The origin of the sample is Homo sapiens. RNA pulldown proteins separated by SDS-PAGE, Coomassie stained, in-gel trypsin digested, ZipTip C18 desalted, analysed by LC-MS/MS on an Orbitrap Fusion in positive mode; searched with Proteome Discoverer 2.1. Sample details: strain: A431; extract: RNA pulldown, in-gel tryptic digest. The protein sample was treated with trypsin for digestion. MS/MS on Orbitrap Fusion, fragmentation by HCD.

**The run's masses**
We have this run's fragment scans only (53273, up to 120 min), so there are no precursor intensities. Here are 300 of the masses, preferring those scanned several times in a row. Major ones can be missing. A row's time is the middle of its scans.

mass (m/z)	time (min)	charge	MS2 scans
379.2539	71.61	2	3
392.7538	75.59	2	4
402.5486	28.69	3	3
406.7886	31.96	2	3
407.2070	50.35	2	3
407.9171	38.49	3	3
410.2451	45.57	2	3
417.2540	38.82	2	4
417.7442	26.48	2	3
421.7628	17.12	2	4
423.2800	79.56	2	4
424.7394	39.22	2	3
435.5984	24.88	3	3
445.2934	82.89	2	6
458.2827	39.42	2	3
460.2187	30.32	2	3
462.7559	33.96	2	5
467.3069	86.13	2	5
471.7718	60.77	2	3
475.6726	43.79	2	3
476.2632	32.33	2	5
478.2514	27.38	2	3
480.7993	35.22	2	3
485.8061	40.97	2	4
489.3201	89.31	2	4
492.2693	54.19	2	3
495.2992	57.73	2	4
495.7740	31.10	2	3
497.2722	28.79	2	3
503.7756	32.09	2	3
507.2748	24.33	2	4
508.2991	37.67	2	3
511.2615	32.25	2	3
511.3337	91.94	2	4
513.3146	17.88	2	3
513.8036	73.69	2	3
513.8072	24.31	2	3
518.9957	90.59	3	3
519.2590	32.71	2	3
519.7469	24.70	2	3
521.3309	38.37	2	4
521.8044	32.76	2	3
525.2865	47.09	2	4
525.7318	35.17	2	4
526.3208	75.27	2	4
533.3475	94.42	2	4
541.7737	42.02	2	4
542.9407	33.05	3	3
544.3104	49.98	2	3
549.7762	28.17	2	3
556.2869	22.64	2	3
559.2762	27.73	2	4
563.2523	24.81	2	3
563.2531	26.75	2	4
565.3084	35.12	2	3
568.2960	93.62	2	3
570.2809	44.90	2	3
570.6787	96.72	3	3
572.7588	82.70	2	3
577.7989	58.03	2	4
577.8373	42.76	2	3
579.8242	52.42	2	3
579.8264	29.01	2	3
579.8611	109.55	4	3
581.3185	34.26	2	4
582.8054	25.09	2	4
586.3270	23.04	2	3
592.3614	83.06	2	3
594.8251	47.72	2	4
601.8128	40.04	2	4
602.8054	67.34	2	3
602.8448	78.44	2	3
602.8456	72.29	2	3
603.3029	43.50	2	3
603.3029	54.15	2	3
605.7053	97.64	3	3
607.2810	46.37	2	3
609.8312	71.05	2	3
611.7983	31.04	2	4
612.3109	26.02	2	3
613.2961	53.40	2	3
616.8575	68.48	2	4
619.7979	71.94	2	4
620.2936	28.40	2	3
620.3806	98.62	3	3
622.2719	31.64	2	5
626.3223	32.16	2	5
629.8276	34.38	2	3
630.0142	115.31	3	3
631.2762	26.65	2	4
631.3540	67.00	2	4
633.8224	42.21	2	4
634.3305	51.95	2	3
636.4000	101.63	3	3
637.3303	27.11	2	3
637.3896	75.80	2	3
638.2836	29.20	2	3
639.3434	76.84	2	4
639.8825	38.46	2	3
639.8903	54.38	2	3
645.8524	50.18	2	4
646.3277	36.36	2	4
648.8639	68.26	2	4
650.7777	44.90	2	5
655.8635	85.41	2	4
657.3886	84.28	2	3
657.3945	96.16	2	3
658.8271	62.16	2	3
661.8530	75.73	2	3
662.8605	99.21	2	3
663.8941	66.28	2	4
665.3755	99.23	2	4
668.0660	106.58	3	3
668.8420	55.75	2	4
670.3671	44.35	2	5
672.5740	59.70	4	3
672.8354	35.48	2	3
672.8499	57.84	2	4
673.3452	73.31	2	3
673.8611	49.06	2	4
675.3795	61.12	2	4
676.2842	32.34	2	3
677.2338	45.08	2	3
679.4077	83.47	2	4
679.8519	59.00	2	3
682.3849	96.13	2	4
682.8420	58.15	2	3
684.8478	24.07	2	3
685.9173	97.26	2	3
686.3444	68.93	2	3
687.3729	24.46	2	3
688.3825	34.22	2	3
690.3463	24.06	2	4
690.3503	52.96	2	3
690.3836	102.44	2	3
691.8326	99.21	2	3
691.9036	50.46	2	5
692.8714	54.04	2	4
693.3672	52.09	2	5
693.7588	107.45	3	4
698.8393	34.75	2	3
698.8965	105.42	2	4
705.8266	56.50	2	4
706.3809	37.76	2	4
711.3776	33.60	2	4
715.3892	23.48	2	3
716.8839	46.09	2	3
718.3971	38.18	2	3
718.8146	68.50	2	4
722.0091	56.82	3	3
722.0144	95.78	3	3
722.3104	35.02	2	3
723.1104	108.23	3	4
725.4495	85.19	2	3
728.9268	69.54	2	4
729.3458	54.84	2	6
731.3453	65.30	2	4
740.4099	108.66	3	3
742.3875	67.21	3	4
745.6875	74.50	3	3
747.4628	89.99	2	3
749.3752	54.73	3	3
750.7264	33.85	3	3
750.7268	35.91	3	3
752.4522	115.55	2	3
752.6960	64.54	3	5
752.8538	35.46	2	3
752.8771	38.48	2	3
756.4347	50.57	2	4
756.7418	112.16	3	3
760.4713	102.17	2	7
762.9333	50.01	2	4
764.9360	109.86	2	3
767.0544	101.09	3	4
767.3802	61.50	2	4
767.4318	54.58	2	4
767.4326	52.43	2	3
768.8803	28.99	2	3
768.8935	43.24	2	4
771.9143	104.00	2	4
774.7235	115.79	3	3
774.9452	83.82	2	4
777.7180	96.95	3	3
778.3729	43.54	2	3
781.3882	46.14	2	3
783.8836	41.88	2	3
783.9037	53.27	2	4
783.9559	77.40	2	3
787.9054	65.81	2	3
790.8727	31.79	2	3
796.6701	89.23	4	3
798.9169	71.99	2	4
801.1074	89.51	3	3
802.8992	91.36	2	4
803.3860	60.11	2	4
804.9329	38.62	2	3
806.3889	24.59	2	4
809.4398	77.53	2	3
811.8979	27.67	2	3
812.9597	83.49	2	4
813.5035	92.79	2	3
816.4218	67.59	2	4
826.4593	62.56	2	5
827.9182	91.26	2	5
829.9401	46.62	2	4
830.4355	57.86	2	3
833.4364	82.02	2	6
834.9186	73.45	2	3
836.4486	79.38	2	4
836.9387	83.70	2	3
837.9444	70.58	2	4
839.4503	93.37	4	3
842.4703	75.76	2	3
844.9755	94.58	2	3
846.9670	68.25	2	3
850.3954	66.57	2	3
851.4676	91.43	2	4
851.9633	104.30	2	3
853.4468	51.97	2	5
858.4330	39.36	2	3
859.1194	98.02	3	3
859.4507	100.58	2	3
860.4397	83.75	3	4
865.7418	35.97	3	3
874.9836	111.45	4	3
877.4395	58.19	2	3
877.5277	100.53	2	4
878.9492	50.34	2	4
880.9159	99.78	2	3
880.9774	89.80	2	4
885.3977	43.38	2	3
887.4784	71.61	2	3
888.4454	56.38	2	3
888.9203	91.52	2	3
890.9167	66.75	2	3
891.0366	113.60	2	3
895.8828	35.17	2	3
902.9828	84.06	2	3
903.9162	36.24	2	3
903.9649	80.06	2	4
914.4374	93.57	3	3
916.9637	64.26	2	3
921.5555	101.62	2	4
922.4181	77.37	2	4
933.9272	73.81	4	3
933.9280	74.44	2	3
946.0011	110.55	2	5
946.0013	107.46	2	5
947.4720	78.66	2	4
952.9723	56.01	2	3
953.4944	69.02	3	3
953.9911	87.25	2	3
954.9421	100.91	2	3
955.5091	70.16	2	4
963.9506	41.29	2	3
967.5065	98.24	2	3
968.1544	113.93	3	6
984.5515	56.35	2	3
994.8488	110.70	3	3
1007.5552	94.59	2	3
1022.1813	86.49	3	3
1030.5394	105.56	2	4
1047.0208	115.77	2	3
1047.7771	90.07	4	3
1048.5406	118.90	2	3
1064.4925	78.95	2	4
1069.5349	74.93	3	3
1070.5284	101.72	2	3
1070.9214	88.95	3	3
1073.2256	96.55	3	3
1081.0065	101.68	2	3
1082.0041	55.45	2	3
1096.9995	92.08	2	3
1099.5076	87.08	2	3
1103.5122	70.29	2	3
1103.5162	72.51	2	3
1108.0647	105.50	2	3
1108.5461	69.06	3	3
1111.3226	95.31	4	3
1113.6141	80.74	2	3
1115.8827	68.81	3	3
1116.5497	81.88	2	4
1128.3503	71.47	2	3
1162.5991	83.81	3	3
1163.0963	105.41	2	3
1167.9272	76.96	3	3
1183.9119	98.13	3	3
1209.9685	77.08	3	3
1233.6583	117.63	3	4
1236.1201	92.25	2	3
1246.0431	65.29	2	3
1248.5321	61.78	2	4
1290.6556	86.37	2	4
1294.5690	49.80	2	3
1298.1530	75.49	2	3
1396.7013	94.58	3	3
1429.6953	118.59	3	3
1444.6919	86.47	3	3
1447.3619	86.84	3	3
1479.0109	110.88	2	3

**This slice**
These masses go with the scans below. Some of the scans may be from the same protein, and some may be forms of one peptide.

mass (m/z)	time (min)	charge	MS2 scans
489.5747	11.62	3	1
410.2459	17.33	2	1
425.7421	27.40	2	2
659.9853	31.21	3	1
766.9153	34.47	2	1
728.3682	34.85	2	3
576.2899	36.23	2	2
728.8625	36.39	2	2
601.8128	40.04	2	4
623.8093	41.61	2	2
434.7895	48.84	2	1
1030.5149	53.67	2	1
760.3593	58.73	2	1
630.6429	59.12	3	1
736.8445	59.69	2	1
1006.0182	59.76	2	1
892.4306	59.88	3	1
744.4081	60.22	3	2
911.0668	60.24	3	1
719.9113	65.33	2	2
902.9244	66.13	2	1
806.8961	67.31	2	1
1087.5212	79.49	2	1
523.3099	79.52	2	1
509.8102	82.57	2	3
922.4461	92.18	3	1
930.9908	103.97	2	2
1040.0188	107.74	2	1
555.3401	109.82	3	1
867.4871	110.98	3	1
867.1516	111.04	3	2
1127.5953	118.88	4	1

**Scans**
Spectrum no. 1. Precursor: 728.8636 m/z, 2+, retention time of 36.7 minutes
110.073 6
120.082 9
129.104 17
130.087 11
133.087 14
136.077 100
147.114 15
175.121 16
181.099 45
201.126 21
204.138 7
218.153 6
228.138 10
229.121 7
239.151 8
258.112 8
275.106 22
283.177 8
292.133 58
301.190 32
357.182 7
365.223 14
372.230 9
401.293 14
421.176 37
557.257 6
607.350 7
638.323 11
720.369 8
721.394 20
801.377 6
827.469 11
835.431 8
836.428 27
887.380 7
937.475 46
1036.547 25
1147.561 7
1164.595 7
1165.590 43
Putative IDs:
#1 YQEVTN[Deamidated]NLEFAK: 95%
#2 YQEVTNN[Deamidated]LEFAK: 5%
The fragments leave the site open.
Peak annotations, taking the likeliest candidate:
| m/z | ion |
|---|---|
| 120.082 | immonium F |
| 129.104 | y1-H2O |
| 130.087 | y1-NH3 |
| 136.077 | immonium Y |
| 147.114 | y1 |
| 201.126 | y2-NH3 |
| 218.153 | y2 |
| 228.138 | internal NL |
| 229.121 | internal EV |
| 258.112 | internal QE |
| 275.106 | b2-NH3 |
| 292.133 | b2 |
| 357.182 | internal QEV |
| 365.223 | y3 |
| 421.176 | b3 |
| 607.350 | y5 |
| 638.323 | y11-H2O 2+ |
| 721.394 | y6 |
| 836.428 | y7 |
| 937.475 | y8 |
| 1036.547 | y9 |
| 1165.590 | y10 |

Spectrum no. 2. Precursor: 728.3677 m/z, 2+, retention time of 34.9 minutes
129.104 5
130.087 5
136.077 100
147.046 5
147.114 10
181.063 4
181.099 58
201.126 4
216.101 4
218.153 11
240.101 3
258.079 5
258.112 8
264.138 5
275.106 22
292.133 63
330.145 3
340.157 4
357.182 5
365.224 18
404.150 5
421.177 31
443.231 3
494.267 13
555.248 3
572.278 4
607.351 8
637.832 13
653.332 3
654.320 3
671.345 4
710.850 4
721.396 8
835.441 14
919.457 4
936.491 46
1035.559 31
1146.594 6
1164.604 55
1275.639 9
Relative to scan 1, the neutral mass is about 0.99 Da lighter. The peaks in common include that scan's b2, b3, y1, y2, y3, y5 and y6. Moved by the same mass: that scan's y7 to 835.441, y8 to 936.491, y9 to 1035.559, y10 to 1164.604.
Putative IDs:
#1 YQEVTNNLEFAK: 99%
Peak annotations:
| m/z | ion |
|---|---|
| 129.104 | y1-H2O |
| 130.087 | y1-NH3 |
| 136.077 | immonium Y |
| 147.114 | y1 |
| 201.126 | y2-NH3 |
| 216.101 | internal TN |
| 218.153 | y2 |
| 240.101 | internal QE-H2O |
| 258.112 | internal QE |
| 264.138 | a2 |
| 275.106 | b2-NH3 |
| 292.133 | b2 |
| 330.145 | internal TNN |
| 357.182 | internal QEV |
| 365.224 | y3 |
| 404.150 | b3-NH3 |
| 421.177 | b3 |
| 443.231 | internal TNNL |
| 494.267 | y4 |
| 607.351 | y5 |
| 637.832 | y11-H2O 2+ |
| 721.396 | y6 |
| 835.441 | y7 |
| 919.457 | y8-NH3 |
| 936.491 | y8 |
| 1035.559 | y9 |
| 1146.594 | y10-H2O |
| 1164.604 | y10 |
| 1275.639 | y11-NH3 |

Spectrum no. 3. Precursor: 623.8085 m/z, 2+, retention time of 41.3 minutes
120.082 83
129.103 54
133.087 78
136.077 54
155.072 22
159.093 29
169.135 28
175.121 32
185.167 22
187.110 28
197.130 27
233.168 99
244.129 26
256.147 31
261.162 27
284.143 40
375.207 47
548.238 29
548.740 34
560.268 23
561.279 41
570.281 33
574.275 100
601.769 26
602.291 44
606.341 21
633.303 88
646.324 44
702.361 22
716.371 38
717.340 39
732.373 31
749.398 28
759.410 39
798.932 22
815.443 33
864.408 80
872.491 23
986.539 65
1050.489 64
Putative IDs:
#1 VPWFDQQNGR: 99%
Peak annotations:
| m/z | ion |
|---|---|
| 120.082 | immonium F |
| 159.093 | immonium W |
| 169.135 | a2 |
| 175.121 | y1 |
| 197.130 | b2 |
| 574.275 | y9 2+ |
| 717.340 | y6 |
| 864.408 | y7 |
| 1050.489 | y8 |

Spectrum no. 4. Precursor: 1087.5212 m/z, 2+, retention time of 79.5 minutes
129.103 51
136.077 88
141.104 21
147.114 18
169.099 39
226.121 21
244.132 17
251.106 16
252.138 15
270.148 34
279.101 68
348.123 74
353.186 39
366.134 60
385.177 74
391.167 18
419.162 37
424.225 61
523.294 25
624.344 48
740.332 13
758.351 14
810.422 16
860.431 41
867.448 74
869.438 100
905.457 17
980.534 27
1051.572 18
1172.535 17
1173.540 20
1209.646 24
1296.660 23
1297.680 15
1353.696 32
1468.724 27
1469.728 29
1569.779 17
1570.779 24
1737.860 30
Putative IDs: unassigned

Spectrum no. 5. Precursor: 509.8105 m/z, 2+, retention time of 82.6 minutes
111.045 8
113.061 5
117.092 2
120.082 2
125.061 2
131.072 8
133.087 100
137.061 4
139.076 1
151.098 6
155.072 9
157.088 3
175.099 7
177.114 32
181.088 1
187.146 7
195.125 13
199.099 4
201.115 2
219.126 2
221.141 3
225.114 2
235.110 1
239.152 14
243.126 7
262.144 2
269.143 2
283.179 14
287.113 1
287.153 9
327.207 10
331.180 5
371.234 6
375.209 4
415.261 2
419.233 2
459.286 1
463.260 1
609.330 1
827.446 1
Putative IDs: none found

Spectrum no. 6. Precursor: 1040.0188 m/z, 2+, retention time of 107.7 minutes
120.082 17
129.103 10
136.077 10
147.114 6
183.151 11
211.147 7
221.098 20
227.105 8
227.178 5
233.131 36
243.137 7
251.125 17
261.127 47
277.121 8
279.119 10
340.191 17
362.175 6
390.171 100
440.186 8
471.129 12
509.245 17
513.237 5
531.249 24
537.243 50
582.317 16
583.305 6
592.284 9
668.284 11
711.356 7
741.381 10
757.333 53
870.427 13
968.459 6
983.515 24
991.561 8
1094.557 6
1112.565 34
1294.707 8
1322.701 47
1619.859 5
Putative IDs:
#1 TN[Deamidated]GKEPELLEPIPYEFMA: 65%
#2 TN[Deamidated]GKEPLELEPIPYEFMA: 20%
The peaks leave doubt about the order of one residue pair.
Peak annotations, taking the likeliest candidate:
| m/z | ion |
|---|---|
| 120.082 | immonium F |
| 136.077 | immonium Y |
| 221.098 | y2 |
| 340.191 | internal PEL |
| 390.171 | internal PYE |
| 440.186 | internal YEF |
| 513.237 | b5-H2O |
| 531.249 | b5 |
| 537.243 | internal PYEF |
| 582.317 | internal PELLE |
| 668.284 | internal PYEFM |
| 870.427 | b8 |
| 983.515 | b9 |
| 1094.557 | b10-H2O |
| 1112.565 | b10 |
| 1294.707 | a12 |
| 1322.701 | b12 |

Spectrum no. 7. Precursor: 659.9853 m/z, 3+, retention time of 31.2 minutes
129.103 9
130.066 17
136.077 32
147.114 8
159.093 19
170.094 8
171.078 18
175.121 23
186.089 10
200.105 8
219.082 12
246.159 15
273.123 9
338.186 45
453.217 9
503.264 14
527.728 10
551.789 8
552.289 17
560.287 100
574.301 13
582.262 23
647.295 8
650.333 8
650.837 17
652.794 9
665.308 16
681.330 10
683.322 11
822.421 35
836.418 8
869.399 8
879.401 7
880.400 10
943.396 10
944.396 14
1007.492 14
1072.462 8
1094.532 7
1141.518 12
Putative IDs:
#1 SRGDRTYSSMATTPSMTK at M+1: 60%
Peak annotations:
| m/z | ion |
|---|---|
| 129.103 | y1-H2O |
| 136.077 | immonium Y |
| 147.114 | y1 |
| 453.217 | b8-H2O 2+ |
| 647.295 | y6-NH3 |
| 652.794 | y12 2+ |
| 836.418 | b7 |
| 1141.518 | b10 |

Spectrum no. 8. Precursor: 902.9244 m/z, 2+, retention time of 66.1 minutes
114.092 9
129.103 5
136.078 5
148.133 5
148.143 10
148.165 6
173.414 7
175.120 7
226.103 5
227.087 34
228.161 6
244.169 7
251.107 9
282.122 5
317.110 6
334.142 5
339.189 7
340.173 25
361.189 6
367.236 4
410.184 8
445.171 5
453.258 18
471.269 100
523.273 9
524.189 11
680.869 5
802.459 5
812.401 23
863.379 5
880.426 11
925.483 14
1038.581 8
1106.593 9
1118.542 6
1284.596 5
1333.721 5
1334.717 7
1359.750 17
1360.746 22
Putative IDs:
#1 DYEETELISTTANYR: 60%
Peak annotations:
| m/z | ion |
|---|---|
| 136.078 | immonium Y |
| 175.120 | y1 |
| 251.107 | a2 |
| 812.401 | y7 |
| 925.483 | y8 |

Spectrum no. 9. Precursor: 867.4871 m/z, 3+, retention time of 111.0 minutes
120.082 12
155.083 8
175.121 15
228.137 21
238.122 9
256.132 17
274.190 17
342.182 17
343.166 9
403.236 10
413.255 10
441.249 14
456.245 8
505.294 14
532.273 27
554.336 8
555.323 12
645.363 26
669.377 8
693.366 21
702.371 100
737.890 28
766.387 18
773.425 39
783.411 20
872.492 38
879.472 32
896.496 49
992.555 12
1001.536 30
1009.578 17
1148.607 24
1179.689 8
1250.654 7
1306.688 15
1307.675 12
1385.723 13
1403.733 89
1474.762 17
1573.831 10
Putative IDs:
#1 IQC[+71.0371]KLLLLEAPVHWTLQETHR at M+1: 80%
Peak annotations:
| m/z | ion |
|---|---|
| 175.121 | y1 |
| 554.336 | b9-H2O 2+ |
| 693.366 | y11-H2O 2+ |
| 702.371 | y11 2+ |
| 737.890 | y12 2+ |
| 766.387 | y6-NH3 |
| 783.411 | y6 |
| 1179.689 | b10-NH3 |
| 1306.688 | y10 |
| 1385.723 | y11-H2O |
| 1403.733 | y11 |
| 1474.762 | y12 |

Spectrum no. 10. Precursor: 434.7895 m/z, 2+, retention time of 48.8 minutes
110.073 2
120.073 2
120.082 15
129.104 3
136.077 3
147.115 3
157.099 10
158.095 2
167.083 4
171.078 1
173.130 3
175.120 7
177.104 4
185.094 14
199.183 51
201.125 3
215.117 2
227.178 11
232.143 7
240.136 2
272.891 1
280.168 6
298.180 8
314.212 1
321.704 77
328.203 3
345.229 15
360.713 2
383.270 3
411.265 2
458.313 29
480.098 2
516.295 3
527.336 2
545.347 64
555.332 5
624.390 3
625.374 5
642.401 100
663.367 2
Putative IDs:
#1 LLPSLIGR: 99%
Peak annotations:
| m/z | ion |
|---|---|
| 157.099 | internal PS-CO |
| 158.095 | y1-NH3 |
| 167.083 | internal PS-H2O |
| 173.130 | internal SL-CO |
| 175.120 | y1 |
| 185.094 | internal PS |
| 199.183 | a2 |
| 201.125 | internal SL |
| 215.117 | y2-NH3 |
| 227.178 | b2 |
| 232.143 | y2 |
| 280.168 | internal LPS-H2O |
| 298.180 | internal LPS |
| 314.212 | internal SLI |
| 321.704 | y6 2+ |
| 328.203 | y3-NH3 |
| 345.229 | y3 |
| 383.270 | a4 |
| 411.265 | b4 |
| 458.313 | y4 |
| 527.336 | y5-H2O |
| 545.347 | y5 |
| 624.390 | y6-H2O |
| 625.374 | y6-NH3 |
| 642.401 | y6 |

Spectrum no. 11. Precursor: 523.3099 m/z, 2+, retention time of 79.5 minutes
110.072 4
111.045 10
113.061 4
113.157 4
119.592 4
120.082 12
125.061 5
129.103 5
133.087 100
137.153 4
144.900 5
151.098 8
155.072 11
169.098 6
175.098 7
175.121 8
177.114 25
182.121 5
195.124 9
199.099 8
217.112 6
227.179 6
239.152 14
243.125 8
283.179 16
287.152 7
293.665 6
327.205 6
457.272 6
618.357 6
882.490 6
Putative IDs: not identified

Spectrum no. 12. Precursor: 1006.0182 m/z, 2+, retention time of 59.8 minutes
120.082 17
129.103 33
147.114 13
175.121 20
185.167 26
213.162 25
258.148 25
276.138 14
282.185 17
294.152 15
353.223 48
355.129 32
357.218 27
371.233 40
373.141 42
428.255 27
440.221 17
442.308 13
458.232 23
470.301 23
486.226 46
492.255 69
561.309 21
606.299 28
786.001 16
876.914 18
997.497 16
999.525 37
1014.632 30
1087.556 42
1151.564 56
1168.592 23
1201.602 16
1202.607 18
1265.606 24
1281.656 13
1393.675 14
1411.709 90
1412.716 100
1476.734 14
Putative IDs:
#1 KDLLGYLN[Deamidated]GEASTSASIDR: 30%
#2 IKEVEHM[Oxidation]TRHLEESEK: 10%
#3 KDLLGYLNGEASTSASIDR at M+1: 5%
Peak annotations, taking the likeliest candidate:
| m/z | ion |
|---|---|
| 175.121 | y1 |
| 357.218 | b3 |
| 470.301 | b4 |
| 561.309 | y5 |
| 997.497 | precursor-NH3 2+ |

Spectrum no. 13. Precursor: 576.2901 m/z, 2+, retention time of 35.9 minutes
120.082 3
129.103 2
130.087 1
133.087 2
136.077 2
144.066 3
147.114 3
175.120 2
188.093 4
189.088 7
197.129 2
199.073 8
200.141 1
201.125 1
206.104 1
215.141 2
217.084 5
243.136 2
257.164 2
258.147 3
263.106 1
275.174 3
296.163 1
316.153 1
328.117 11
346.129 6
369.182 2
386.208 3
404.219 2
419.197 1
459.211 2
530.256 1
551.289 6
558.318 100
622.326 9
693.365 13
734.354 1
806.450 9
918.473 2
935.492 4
Putative IDs:
#1 SEEIKMSEAK: 90%
Peak annotations:
| m/z | ion |
|---|---|
| 129.103 | y1-H2O |
| 130.087 | y1-NH3 |
| 147.114 | y1 |
| 189.088 | a2 |
| 199.073 | b2-H2O |
| 200.141 | y2-H2O |
| 201.125 | y2-NH3 |
| 217.084 | b2 |
| 328.117 | b3-H2O |
| 346.129 | b3 |
| 459.211 | b4 |
| 693.365 | y6 |
| 806.450 | y7 |
| 918.473 | y8-NH3 |
| 935.492 | y8 |

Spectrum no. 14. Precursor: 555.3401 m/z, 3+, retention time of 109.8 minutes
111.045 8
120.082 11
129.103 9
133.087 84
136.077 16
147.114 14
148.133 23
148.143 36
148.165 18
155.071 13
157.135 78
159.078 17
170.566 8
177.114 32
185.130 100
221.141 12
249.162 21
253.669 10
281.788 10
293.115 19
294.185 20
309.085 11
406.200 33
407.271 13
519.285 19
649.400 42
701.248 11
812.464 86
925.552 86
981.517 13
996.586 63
Putative IDs: unassigned

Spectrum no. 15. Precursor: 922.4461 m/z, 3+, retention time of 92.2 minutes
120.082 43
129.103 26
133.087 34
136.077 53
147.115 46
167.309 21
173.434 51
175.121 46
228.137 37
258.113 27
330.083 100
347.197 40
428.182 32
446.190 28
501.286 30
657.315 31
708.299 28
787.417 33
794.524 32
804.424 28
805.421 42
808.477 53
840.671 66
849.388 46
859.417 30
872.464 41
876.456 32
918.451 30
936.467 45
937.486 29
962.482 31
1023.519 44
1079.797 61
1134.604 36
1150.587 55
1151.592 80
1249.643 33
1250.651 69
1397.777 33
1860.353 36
Putative IDs: unassigned

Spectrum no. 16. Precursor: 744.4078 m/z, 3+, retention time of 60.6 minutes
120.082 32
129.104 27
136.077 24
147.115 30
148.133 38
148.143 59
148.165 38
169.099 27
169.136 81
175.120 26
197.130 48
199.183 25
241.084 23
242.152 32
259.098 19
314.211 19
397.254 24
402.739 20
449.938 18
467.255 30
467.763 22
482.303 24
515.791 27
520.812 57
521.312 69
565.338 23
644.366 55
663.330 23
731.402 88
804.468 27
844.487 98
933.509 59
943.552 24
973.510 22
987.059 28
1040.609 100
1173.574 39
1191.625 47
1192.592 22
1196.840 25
Putative IDs:
#1 EEPPKELPAAEPVLSPLEGTK: 90%
Peak annotations:
| m/z | ion |
|---|---|
| 129.104 | y1-H2O |
| 147.115 | y1 |
| 241.084 | b2-H2O |
| 259.098 | b2 |
| 520.812 | y10 2+ |
| 521.312 | y10 2+ isotope |
| 565.338 | internal PPKEL |
| 644.366 | y6 |
| 731.402 | y7 |
| 844.487 | y8 |
| 943.552 | y9 |
| 973.510 | b9-H2O |
| 987.059 | y19 2+ |
| 1040.609 | y10 |
| 1173.574 | b11-H2O |

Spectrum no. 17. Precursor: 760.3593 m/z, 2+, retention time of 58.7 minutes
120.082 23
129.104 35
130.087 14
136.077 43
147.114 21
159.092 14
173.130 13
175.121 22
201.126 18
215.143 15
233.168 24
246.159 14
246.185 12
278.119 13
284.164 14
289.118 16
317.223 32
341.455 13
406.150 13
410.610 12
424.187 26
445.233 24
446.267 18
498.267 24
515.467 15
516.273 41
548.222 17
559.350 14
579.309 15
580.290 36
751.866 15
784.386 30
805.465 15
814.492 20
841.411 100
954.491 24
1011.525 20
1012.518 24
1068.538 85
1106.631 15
Putative IDs: no reliable match

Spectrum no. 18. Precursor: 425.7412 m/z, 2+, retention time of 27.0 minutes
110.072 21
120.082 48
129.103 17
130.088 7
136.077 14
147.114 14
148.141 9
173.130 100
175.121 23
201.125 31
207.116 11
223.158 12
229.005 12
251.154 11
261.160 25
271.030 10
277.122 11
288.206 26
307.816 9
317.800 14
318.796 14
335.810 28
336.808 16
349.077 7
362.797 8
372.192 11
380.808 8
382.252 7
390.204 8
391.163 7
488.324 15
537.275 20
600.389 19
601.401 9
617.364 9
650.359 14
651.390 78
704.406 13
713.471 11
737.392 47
Putative IDs:
#1 ISLFENK: 99%
Peak annotations:
| m/z | ion |
|---|---|
| 120.082 | immonium F |
| 129.103 | y1-H2O |
| 130.088 | y1-NH3 |
| 147.114 | y1 |
| 173.130 | a2 |
| 201.125 | b2 |
| 261.160 | y2 |
| 277.122 | internal FE |
| 372.192 | y3-H2O |
| 390.204 | y3 |
| 537.275 | y4 |
| 650.359 | y5 |
| 737.392 | y6 |

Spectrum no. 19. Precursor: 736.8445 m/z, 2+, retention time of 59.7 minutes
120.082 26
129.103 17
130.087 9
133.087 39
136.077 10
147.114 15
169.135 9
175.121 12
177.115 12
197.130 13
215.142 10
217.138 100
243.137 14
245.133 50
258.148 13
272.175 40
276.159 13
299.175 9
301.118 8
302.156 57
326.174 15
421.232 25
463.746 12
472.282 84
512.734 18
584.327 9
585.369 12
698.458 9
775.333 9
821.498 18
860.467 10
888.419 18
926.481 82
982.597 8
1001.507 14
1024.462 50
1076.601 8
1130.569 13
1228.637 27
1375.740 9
Putative IDs: unidentified

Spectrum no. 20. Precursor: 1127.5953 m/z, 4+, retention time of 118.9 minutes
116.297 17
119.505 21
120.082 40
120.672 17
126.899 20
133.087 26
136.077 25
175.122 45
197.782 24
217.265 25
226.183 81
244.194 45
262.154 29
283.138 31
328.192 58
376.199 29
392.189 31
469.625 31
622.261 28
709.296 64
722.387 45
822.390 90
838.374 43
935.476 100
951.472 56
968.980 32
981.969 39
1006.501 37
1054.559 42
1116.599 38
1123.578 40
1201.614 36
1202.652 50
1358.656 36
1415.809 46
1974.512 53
Putative IDs:
#1 VDLLNQEIEFLKVLYDAEISQIH[Oxidation]QSVTDTNVILSMDNSR at M+1: 65%
#2 VDLLNQEIEFLKVLYDAEISQIHQSVTDTNVILSM[Oxidation]DNSR at M+1: 25%
The fragments leave the site open.
Peak annotations, taking the likeliest candidate:
| m/z | ion |
|---|---|
| 120.082 | immonium F |
| 136.077 | immonium Y |
| 175.122 | y1 |
| 262.154 | y2 |
| 328.192 | b3 |
| 376.199 | y3 |
| 392.189 | internal LYD |
| 709.296 | y6 |
| 822.390 | y7 |
| 935.476 | y8 |
| 951.472 | y25 3+ |
| 1054.559 | b9 |
| 1201.614 | b10 |

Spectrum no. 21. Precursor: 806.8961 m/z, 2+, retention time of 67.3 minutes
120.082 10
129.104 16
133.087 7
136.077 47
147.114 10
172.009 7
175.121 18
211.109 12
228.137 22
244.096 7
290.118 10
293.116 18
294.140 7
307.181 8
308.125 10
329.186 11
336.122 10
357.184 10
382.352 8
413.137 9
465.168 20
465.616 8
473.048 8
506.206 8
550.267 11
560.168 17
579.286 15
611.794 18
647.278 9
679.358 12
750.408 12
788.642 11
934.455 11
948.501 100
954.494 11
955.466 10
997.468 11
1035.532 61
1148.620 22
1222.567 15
Putative IDs:
#1 NGYELSPTAAANFTR at M+1: 80%
Peak annotations:
| m/z | ion |
|---|---|
| 120.082 | immonium F |
| 136.077 | immonium Y |
| 175.121 | y1 |
| 293.116 | internal YE |
| 647.278 | b6-NH3 |
| 679.358 | y6 |
| 948.501 | y9 |
| 1035.532 | y10 |
| 1148.620 | y11 |

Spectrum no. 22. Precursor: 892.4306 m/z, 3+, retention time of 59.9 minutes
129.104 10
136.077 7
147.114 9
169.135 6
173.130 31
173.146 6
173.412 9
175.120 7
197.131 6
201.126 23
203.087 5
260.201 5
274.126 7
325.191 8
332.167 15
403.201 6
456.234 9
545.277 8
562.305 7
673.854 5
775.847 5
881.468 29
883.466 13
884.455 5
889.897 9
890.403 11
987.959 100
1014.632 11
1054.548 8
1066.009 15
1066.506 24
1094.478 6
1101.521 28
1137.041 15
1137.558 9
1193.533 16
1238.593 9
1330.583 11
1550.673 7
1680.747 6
Putative IDs:
#1 SIMAAAGVPVVEGYHGEDQSDQC[+71.0371]LK: 90%
Peak annotations:
| m/z | ion |
|---|---|
| 129.104 | y1-H2O |
| 136.077 | immonium Y |
| 147.114 | y1 |
| 169.135 | internal VP-CO |
| 173.130 | a2 |
| 197.131 | internal VP |
| 201.126 | b2 |
| 203.087 | internal MA |
| 260.201 | y2 |
| 274.126 | internal MAA |
| 325.191 | internal AGVP |
| 332.167 | b3 |
| 403.201 | b4 |
| 456.234 | b5-H2O |
| 545.277 | b6 |
| 562.305 | y4 |
| 775.847 | y13 2+ |
| 889.897 | y15 2+ |
| 890.403 | y15 2+ isotope |
| 987.959 | y17 2+ |
| 1066.009 | y19 2+ |
| 1066.506 | y19 2+ isotope |
| 1101.521 | y20 2+ |
| 1137.041 | y21 2+ |
| 1193.533 | y10 |
| 1330.583 | y11 |
| 1550.673 | y13 |

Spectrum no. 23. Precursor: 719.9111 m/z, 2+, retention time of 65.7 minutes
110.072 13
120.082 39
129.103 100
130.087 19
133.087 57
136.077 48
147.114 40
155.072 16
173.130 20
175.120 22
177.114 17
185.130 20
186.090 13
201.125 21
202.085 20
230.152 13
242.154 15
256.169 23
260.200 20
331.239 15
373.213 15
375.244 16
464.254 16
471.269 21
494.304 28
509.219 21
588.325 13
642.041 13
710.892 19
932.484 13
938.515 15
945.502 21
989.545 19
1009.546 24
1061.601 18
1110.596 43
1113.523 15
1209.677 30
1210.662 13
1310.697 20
Putative IDs:
#1 KTVTAMDVVYALK: 99%
Peak annotations:
| m/z | ion |
|---|---|
| 129.103 | y1-H2O |
| 130.087 | y1-NH3 |
| 136.077 | immonium Y |
| 147.114 | y1 |
| 230.152 | b2 |
| 260.200 | y2 |
| 331.239 | y3 |
| 373.213 | internal TVTA |
| 464.254 | b9-H2O 2+ |
| 494.304 | y4 |
| 710.892 | precursor-H2O 2+ |
| 938.515 | y8 |
| 945.502 | b9 |
| 1009.546 | y9 |
| 1110.596 | y10 |
| 1209.677 | y11 |
| 1310.697 | y12 |

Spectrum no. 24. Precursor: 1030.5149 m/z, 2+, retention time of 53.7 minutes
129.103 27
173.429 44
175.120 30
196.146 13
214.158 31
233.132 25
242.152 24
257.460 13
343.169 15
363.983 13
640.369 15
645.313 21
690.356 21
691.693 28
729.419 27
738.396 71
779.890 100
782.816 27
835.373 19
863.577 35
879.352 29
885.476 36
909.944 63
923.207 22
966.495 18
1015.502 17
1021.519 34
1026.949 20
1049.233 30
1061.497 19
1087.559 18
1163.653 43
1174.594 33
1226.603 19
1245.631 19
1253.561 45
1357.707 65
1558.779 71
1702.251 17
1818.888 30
Putative IDs:
#1 QLPYPSEASTTFPESHLR: 90%
Peak annotations:
| m/z | ion |
|---|---|
| 175.120 | y1 |
| 214.158 | a2 |
| 242.152 | b2 |
| 738.396 | y6 |
| 779.890 | y14 2+ |
| 885.476 | y7 |
| 909.944 | y16 2+ |
| 966.495 | y17 2+ |
| 1021.519 | precursor-H2O 2+ |
| 1087.559 | y9 |
| 1174.594 | y10 |
| 1245.631 | y11 |
| 1558.779 | y14 |
| 1818.888 | y16 |

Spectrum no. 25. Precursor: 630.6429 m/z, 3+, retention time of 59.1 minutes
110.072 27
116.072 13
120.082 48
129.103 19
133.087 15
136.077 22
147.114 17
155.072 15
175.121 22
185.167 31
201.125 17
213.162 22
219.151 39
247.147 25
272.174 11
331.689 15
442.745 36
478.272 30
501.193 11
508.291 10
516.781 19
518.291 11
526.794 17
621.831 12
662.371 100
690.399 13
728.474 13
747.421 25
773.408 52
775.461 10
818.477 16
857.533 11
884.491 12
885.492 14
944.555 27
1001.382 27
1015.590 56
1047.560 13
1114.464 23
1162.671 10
Putative IDs: no confident match

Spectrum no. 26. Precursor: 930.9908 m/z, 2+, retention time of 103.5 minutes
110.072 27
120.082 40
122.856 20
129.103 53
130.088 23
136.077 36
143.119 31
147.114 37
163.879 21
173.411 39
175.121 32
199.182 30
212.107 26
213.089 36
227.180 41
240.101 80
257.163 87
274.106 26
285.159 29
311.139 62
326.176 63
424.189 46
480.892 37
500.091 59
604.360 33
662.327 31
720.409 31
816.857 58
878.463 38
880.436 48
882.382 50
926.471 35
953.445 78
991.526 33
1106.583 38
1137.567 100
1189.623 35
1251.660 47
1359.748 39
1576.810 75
Putative IDs: unknown

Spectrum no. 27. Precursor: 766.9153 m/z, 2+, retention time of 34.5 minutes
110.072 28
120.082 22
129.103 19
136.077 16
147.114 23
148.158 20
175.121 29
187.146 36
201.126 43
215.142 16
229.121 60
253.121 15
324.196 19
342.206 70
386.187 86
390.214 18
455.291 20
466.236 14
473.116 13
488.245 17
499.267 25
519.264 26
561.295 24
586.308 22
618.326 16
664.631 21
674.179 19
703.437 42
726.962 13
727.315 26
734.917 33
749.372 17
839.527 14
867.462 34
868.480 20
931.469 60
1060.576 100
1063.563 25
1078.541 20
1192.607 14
Putative IDs:
#1 EVLLFPAM[Oxidation]KPEDK: 99%
Peak annotations:
| m/z | ion |
|---|---|
| 120.082 | immonium F |
| 129.103 | y1-H2O |
| 147.114 | y1 |
| 201.126 | a2 |
| 229.121 | b2 |
| 324.196 | b3-H2O |
| 342.206 | b3 |
| 455.291 | b4 |
| 466.236 | y8 2+ |
| 488.245 | y4 |
| 734.917 | precursor-CH4SO 2+ |
| 867.462 | y8-CH4SO |
| 931.469 | y8 |
| 1078.541 | y9 |

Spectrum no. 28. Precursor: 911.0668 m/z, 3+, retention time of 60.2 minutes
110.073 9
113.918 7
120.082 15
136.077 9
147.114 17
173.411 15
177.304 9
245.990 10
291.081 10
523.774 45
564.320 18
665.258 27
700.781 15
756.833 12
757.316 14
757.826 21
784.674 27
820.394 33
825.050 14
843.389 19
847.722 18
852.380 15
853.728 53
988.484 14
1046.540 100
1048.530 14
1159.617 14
Putative IDs: unassigned

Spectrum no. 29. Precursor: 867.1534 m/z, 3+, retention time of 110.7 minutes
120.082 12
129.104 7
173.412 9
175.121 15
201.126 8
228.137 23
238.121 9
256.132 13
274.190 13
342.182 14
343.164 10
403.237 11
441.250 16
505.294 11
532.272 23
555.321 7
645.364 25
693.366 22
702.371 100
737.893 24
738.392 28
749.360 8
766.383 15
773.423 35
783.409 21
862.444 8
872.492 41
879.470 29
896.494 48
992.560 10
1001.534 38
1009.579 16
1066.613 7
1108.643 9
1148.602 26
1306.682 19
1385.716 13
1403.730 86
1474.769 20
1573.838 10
Putative IDs:
#1 IQC[+71.0371]KLLLLEAPVHWTLQETHR: 75%
Peak annotations:
| m/z | ion |
|---|---|
| 175.121 | y1 |
| 693.366 | y11-H2O 2+ |
| 702.371 | y11 2+ |
| 737.893 | y12 2+ |
| 738.392 | y12 2+ isotope |
| 766.383 | y6-NH3 |
| 783.409 | y6 |
| 1108.643 | b9-NH3 |
| 1306.682 | y10 |
| 1385.716 | y11-H2O |
| 1403.730 | y11 |
| 1474.769 | y12 |

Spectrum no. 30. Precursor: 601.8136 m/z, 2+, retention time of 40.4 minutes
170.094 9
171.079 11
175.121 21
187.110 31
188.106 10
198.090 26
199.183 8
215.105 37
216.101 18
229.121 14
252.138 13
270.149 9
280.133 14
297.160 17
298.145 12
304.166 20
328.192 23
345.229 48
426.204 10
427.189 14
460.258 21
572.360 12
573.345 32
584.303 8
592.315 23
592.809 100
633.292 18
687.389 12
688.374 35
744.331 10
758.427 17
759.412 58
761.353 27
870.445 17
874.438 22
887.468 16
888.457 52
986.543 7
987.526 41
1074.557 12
Putative IDs:
#1 DVLLQVDDER at M+1: 90%
#2 TNLADDIRER: 5%
Different peptides fit this precursor.
Peak annotations, taking the likeliest candidate:
| m/z | ion |
|---|---|
| 175.121 | y1 |
| 187.110 | a2 |
| 215.105 | b2 |
| 304.166 | y2 |
| 328.192 | b3 |
| 633.292 | y5 |
| 744.331 | y6-NH3 |
| 761.353 | y6 |
| 874.438 | y7 |
| 987.526 | y8 |

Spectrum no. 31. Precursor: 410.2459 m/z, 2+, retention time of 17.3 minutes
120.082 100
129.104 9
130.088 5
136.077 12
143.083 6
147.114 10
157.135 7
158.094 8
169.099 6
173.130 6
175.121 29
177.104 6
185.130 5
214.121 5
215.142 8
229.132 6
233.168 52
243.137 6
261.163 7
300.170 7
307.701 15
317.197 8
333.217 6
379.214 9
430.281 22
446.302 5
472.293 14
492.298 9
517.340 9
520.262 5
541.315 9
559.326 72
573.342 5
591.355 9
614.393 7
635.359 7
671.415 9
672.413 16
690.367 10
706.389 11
Putative IDs:
#1 FIEIAAR: 95%
Peak annotations:
| m/z | ion |
|---|---|
| 120.082 | immonium F |
| 143.083 | internal AA |
| 157.135 | internal IA-CO |
| 158.094 | y1-NH3 |
| 175.121 | y1 |
| 185.130 | internal IA |
| 215.142 | internal IE-CO |
| 229.132 | y2-NH3 |
| 233.168 | a2 |
| 243.137 | internal IE |
| 261.163 | b2 |
| 300.170 | y3-NH3 |
| 317.197 | y3 |
| 430.281 | y4 |
| 541.315 | y5-H2O |
| 559.326 | y5 |
| 672.413 | y6 |

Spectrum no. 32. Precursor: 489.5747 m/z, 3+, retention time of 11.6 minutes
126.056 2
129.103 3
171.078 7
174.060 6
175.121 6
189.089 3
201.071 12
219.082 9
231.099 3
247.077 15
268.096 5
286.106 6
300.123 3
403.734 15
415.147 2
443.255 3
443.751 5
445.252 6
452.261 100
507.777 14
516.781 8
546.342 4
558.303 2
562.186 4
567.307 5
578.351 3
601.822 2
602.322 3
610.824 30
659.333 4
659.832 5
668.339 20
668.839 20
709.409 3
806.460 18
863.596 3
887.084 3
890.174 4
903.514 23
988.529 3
Putative IDs:
#1 M[+15.9949]ASEELAC[+71.0371]KLER: 80%
Peak annotations:
| m/z | ion |
|---|---|
| 175.121 | y1 |
| 201.071 | b2-H2O |
| 219.082 | b2 |
| 443.255 | y7-H2O 2+ |
| 443.751 | y7-NH3 2+ |
| 452.261 | y7 2+ |
| 507.777 | y8-H2O 2+ |
| 516.781 | y8 2+ |
| 903.514 | y7 |

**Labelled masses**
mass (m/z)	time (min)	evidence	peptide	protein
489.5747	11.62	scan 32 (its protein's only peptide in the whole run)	M[+15.9949]ASEELAC[+71.0371]KLER (uncertain)	EFHD1, if the peptide is right (rests on one peptide)
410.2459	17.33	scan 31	FIEIAAR	HNRNPU
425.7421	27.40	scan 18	ISLFENK	CRYBG1
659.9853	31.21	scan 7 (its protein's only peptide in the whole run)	SRGDRTYSSMATTPSMTK at M+1 (uncertain)	ATXN8OS, if the peptide is right (rests on one peptide)
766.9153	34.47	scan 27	EVLLFPAM[Oxidation]KPEDK	KARS1
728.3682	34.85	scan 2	YQEVTNNLEFAK	CAPRIN1
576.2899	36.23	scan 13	SEEIKMSEAK	TTN
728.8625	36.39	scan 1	YQEVTN[Deamidated]NLEFAK (site uncertain)	CAPRIN1
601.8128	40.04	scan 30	DVLLQVDDER at M+1	MYH9
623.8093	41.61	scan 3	VPWFDQQNGR	H1-10
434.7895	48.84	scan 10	LLPSLIGR	RSL1D1
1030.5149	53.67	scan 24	QLPYPSEASTTFPESHLR	IFI16
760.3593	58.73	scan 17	unknown	-
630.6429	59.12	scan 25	unknown	-
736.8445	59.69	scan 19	unknown	-
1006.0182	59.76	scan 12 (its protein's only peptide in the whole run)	KDLLGYLN[Deamidated]GEASTSASIDR (only a guess)	CDC73, if the peptide is right (rests on one peptide)
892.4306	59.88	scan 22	SIMAAAGVPVVEGYHGEDQSDQC[+71.0371]LK	MCCC1
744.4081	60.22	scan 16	EEPPKELPAAEPVLSPLEGTK	POLDIP3
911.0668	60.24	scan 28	unknown	-
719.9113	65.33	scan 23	KTVTAMDVVYALK	H4C1
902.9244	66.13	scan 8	DYEETELISTTANYR (uncertain)	IK, if the peptide is right
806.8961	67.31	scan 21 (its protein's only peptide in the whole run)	NGYELSPTAAANFTR at M+1 (uncertain)	PSMB2, if the peptide is right (rests on one peptide)
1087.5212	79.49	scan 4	unknown	-
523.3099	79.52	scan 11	unknown	-
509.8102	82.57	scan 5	unknown	-
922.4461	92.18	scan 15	unknown	-
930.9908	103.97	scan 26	unknown	-
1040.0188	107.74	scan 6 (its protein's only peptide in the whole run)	TN[Deamidated]GKEPELLEPIPYEFMA (uncertain)	RPL21, if the peptide is right (rests on one peptide)
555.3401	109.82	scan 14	unknown	-
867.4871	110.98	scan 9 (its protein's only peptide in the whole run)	IQC[+71.0371]KLLLLEAPVHWTLQETHR at M+1 (uncertain)	VSX1, if the peptide is right (rests on one peptide)
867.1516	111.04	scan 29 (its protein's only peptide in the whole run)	IQC[+71.0371]KLLLLEAPVHWTLQETHR (uncertain)	VSX1, if the peptide is right (rests on one peptide)
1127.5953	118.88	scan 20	VDLLNQEIEFLKVLYDAEISQIH[Oxidation]QSVTDTNVILSMDNSR at M+1 (site uncertain)	KRT2 (or a close relative)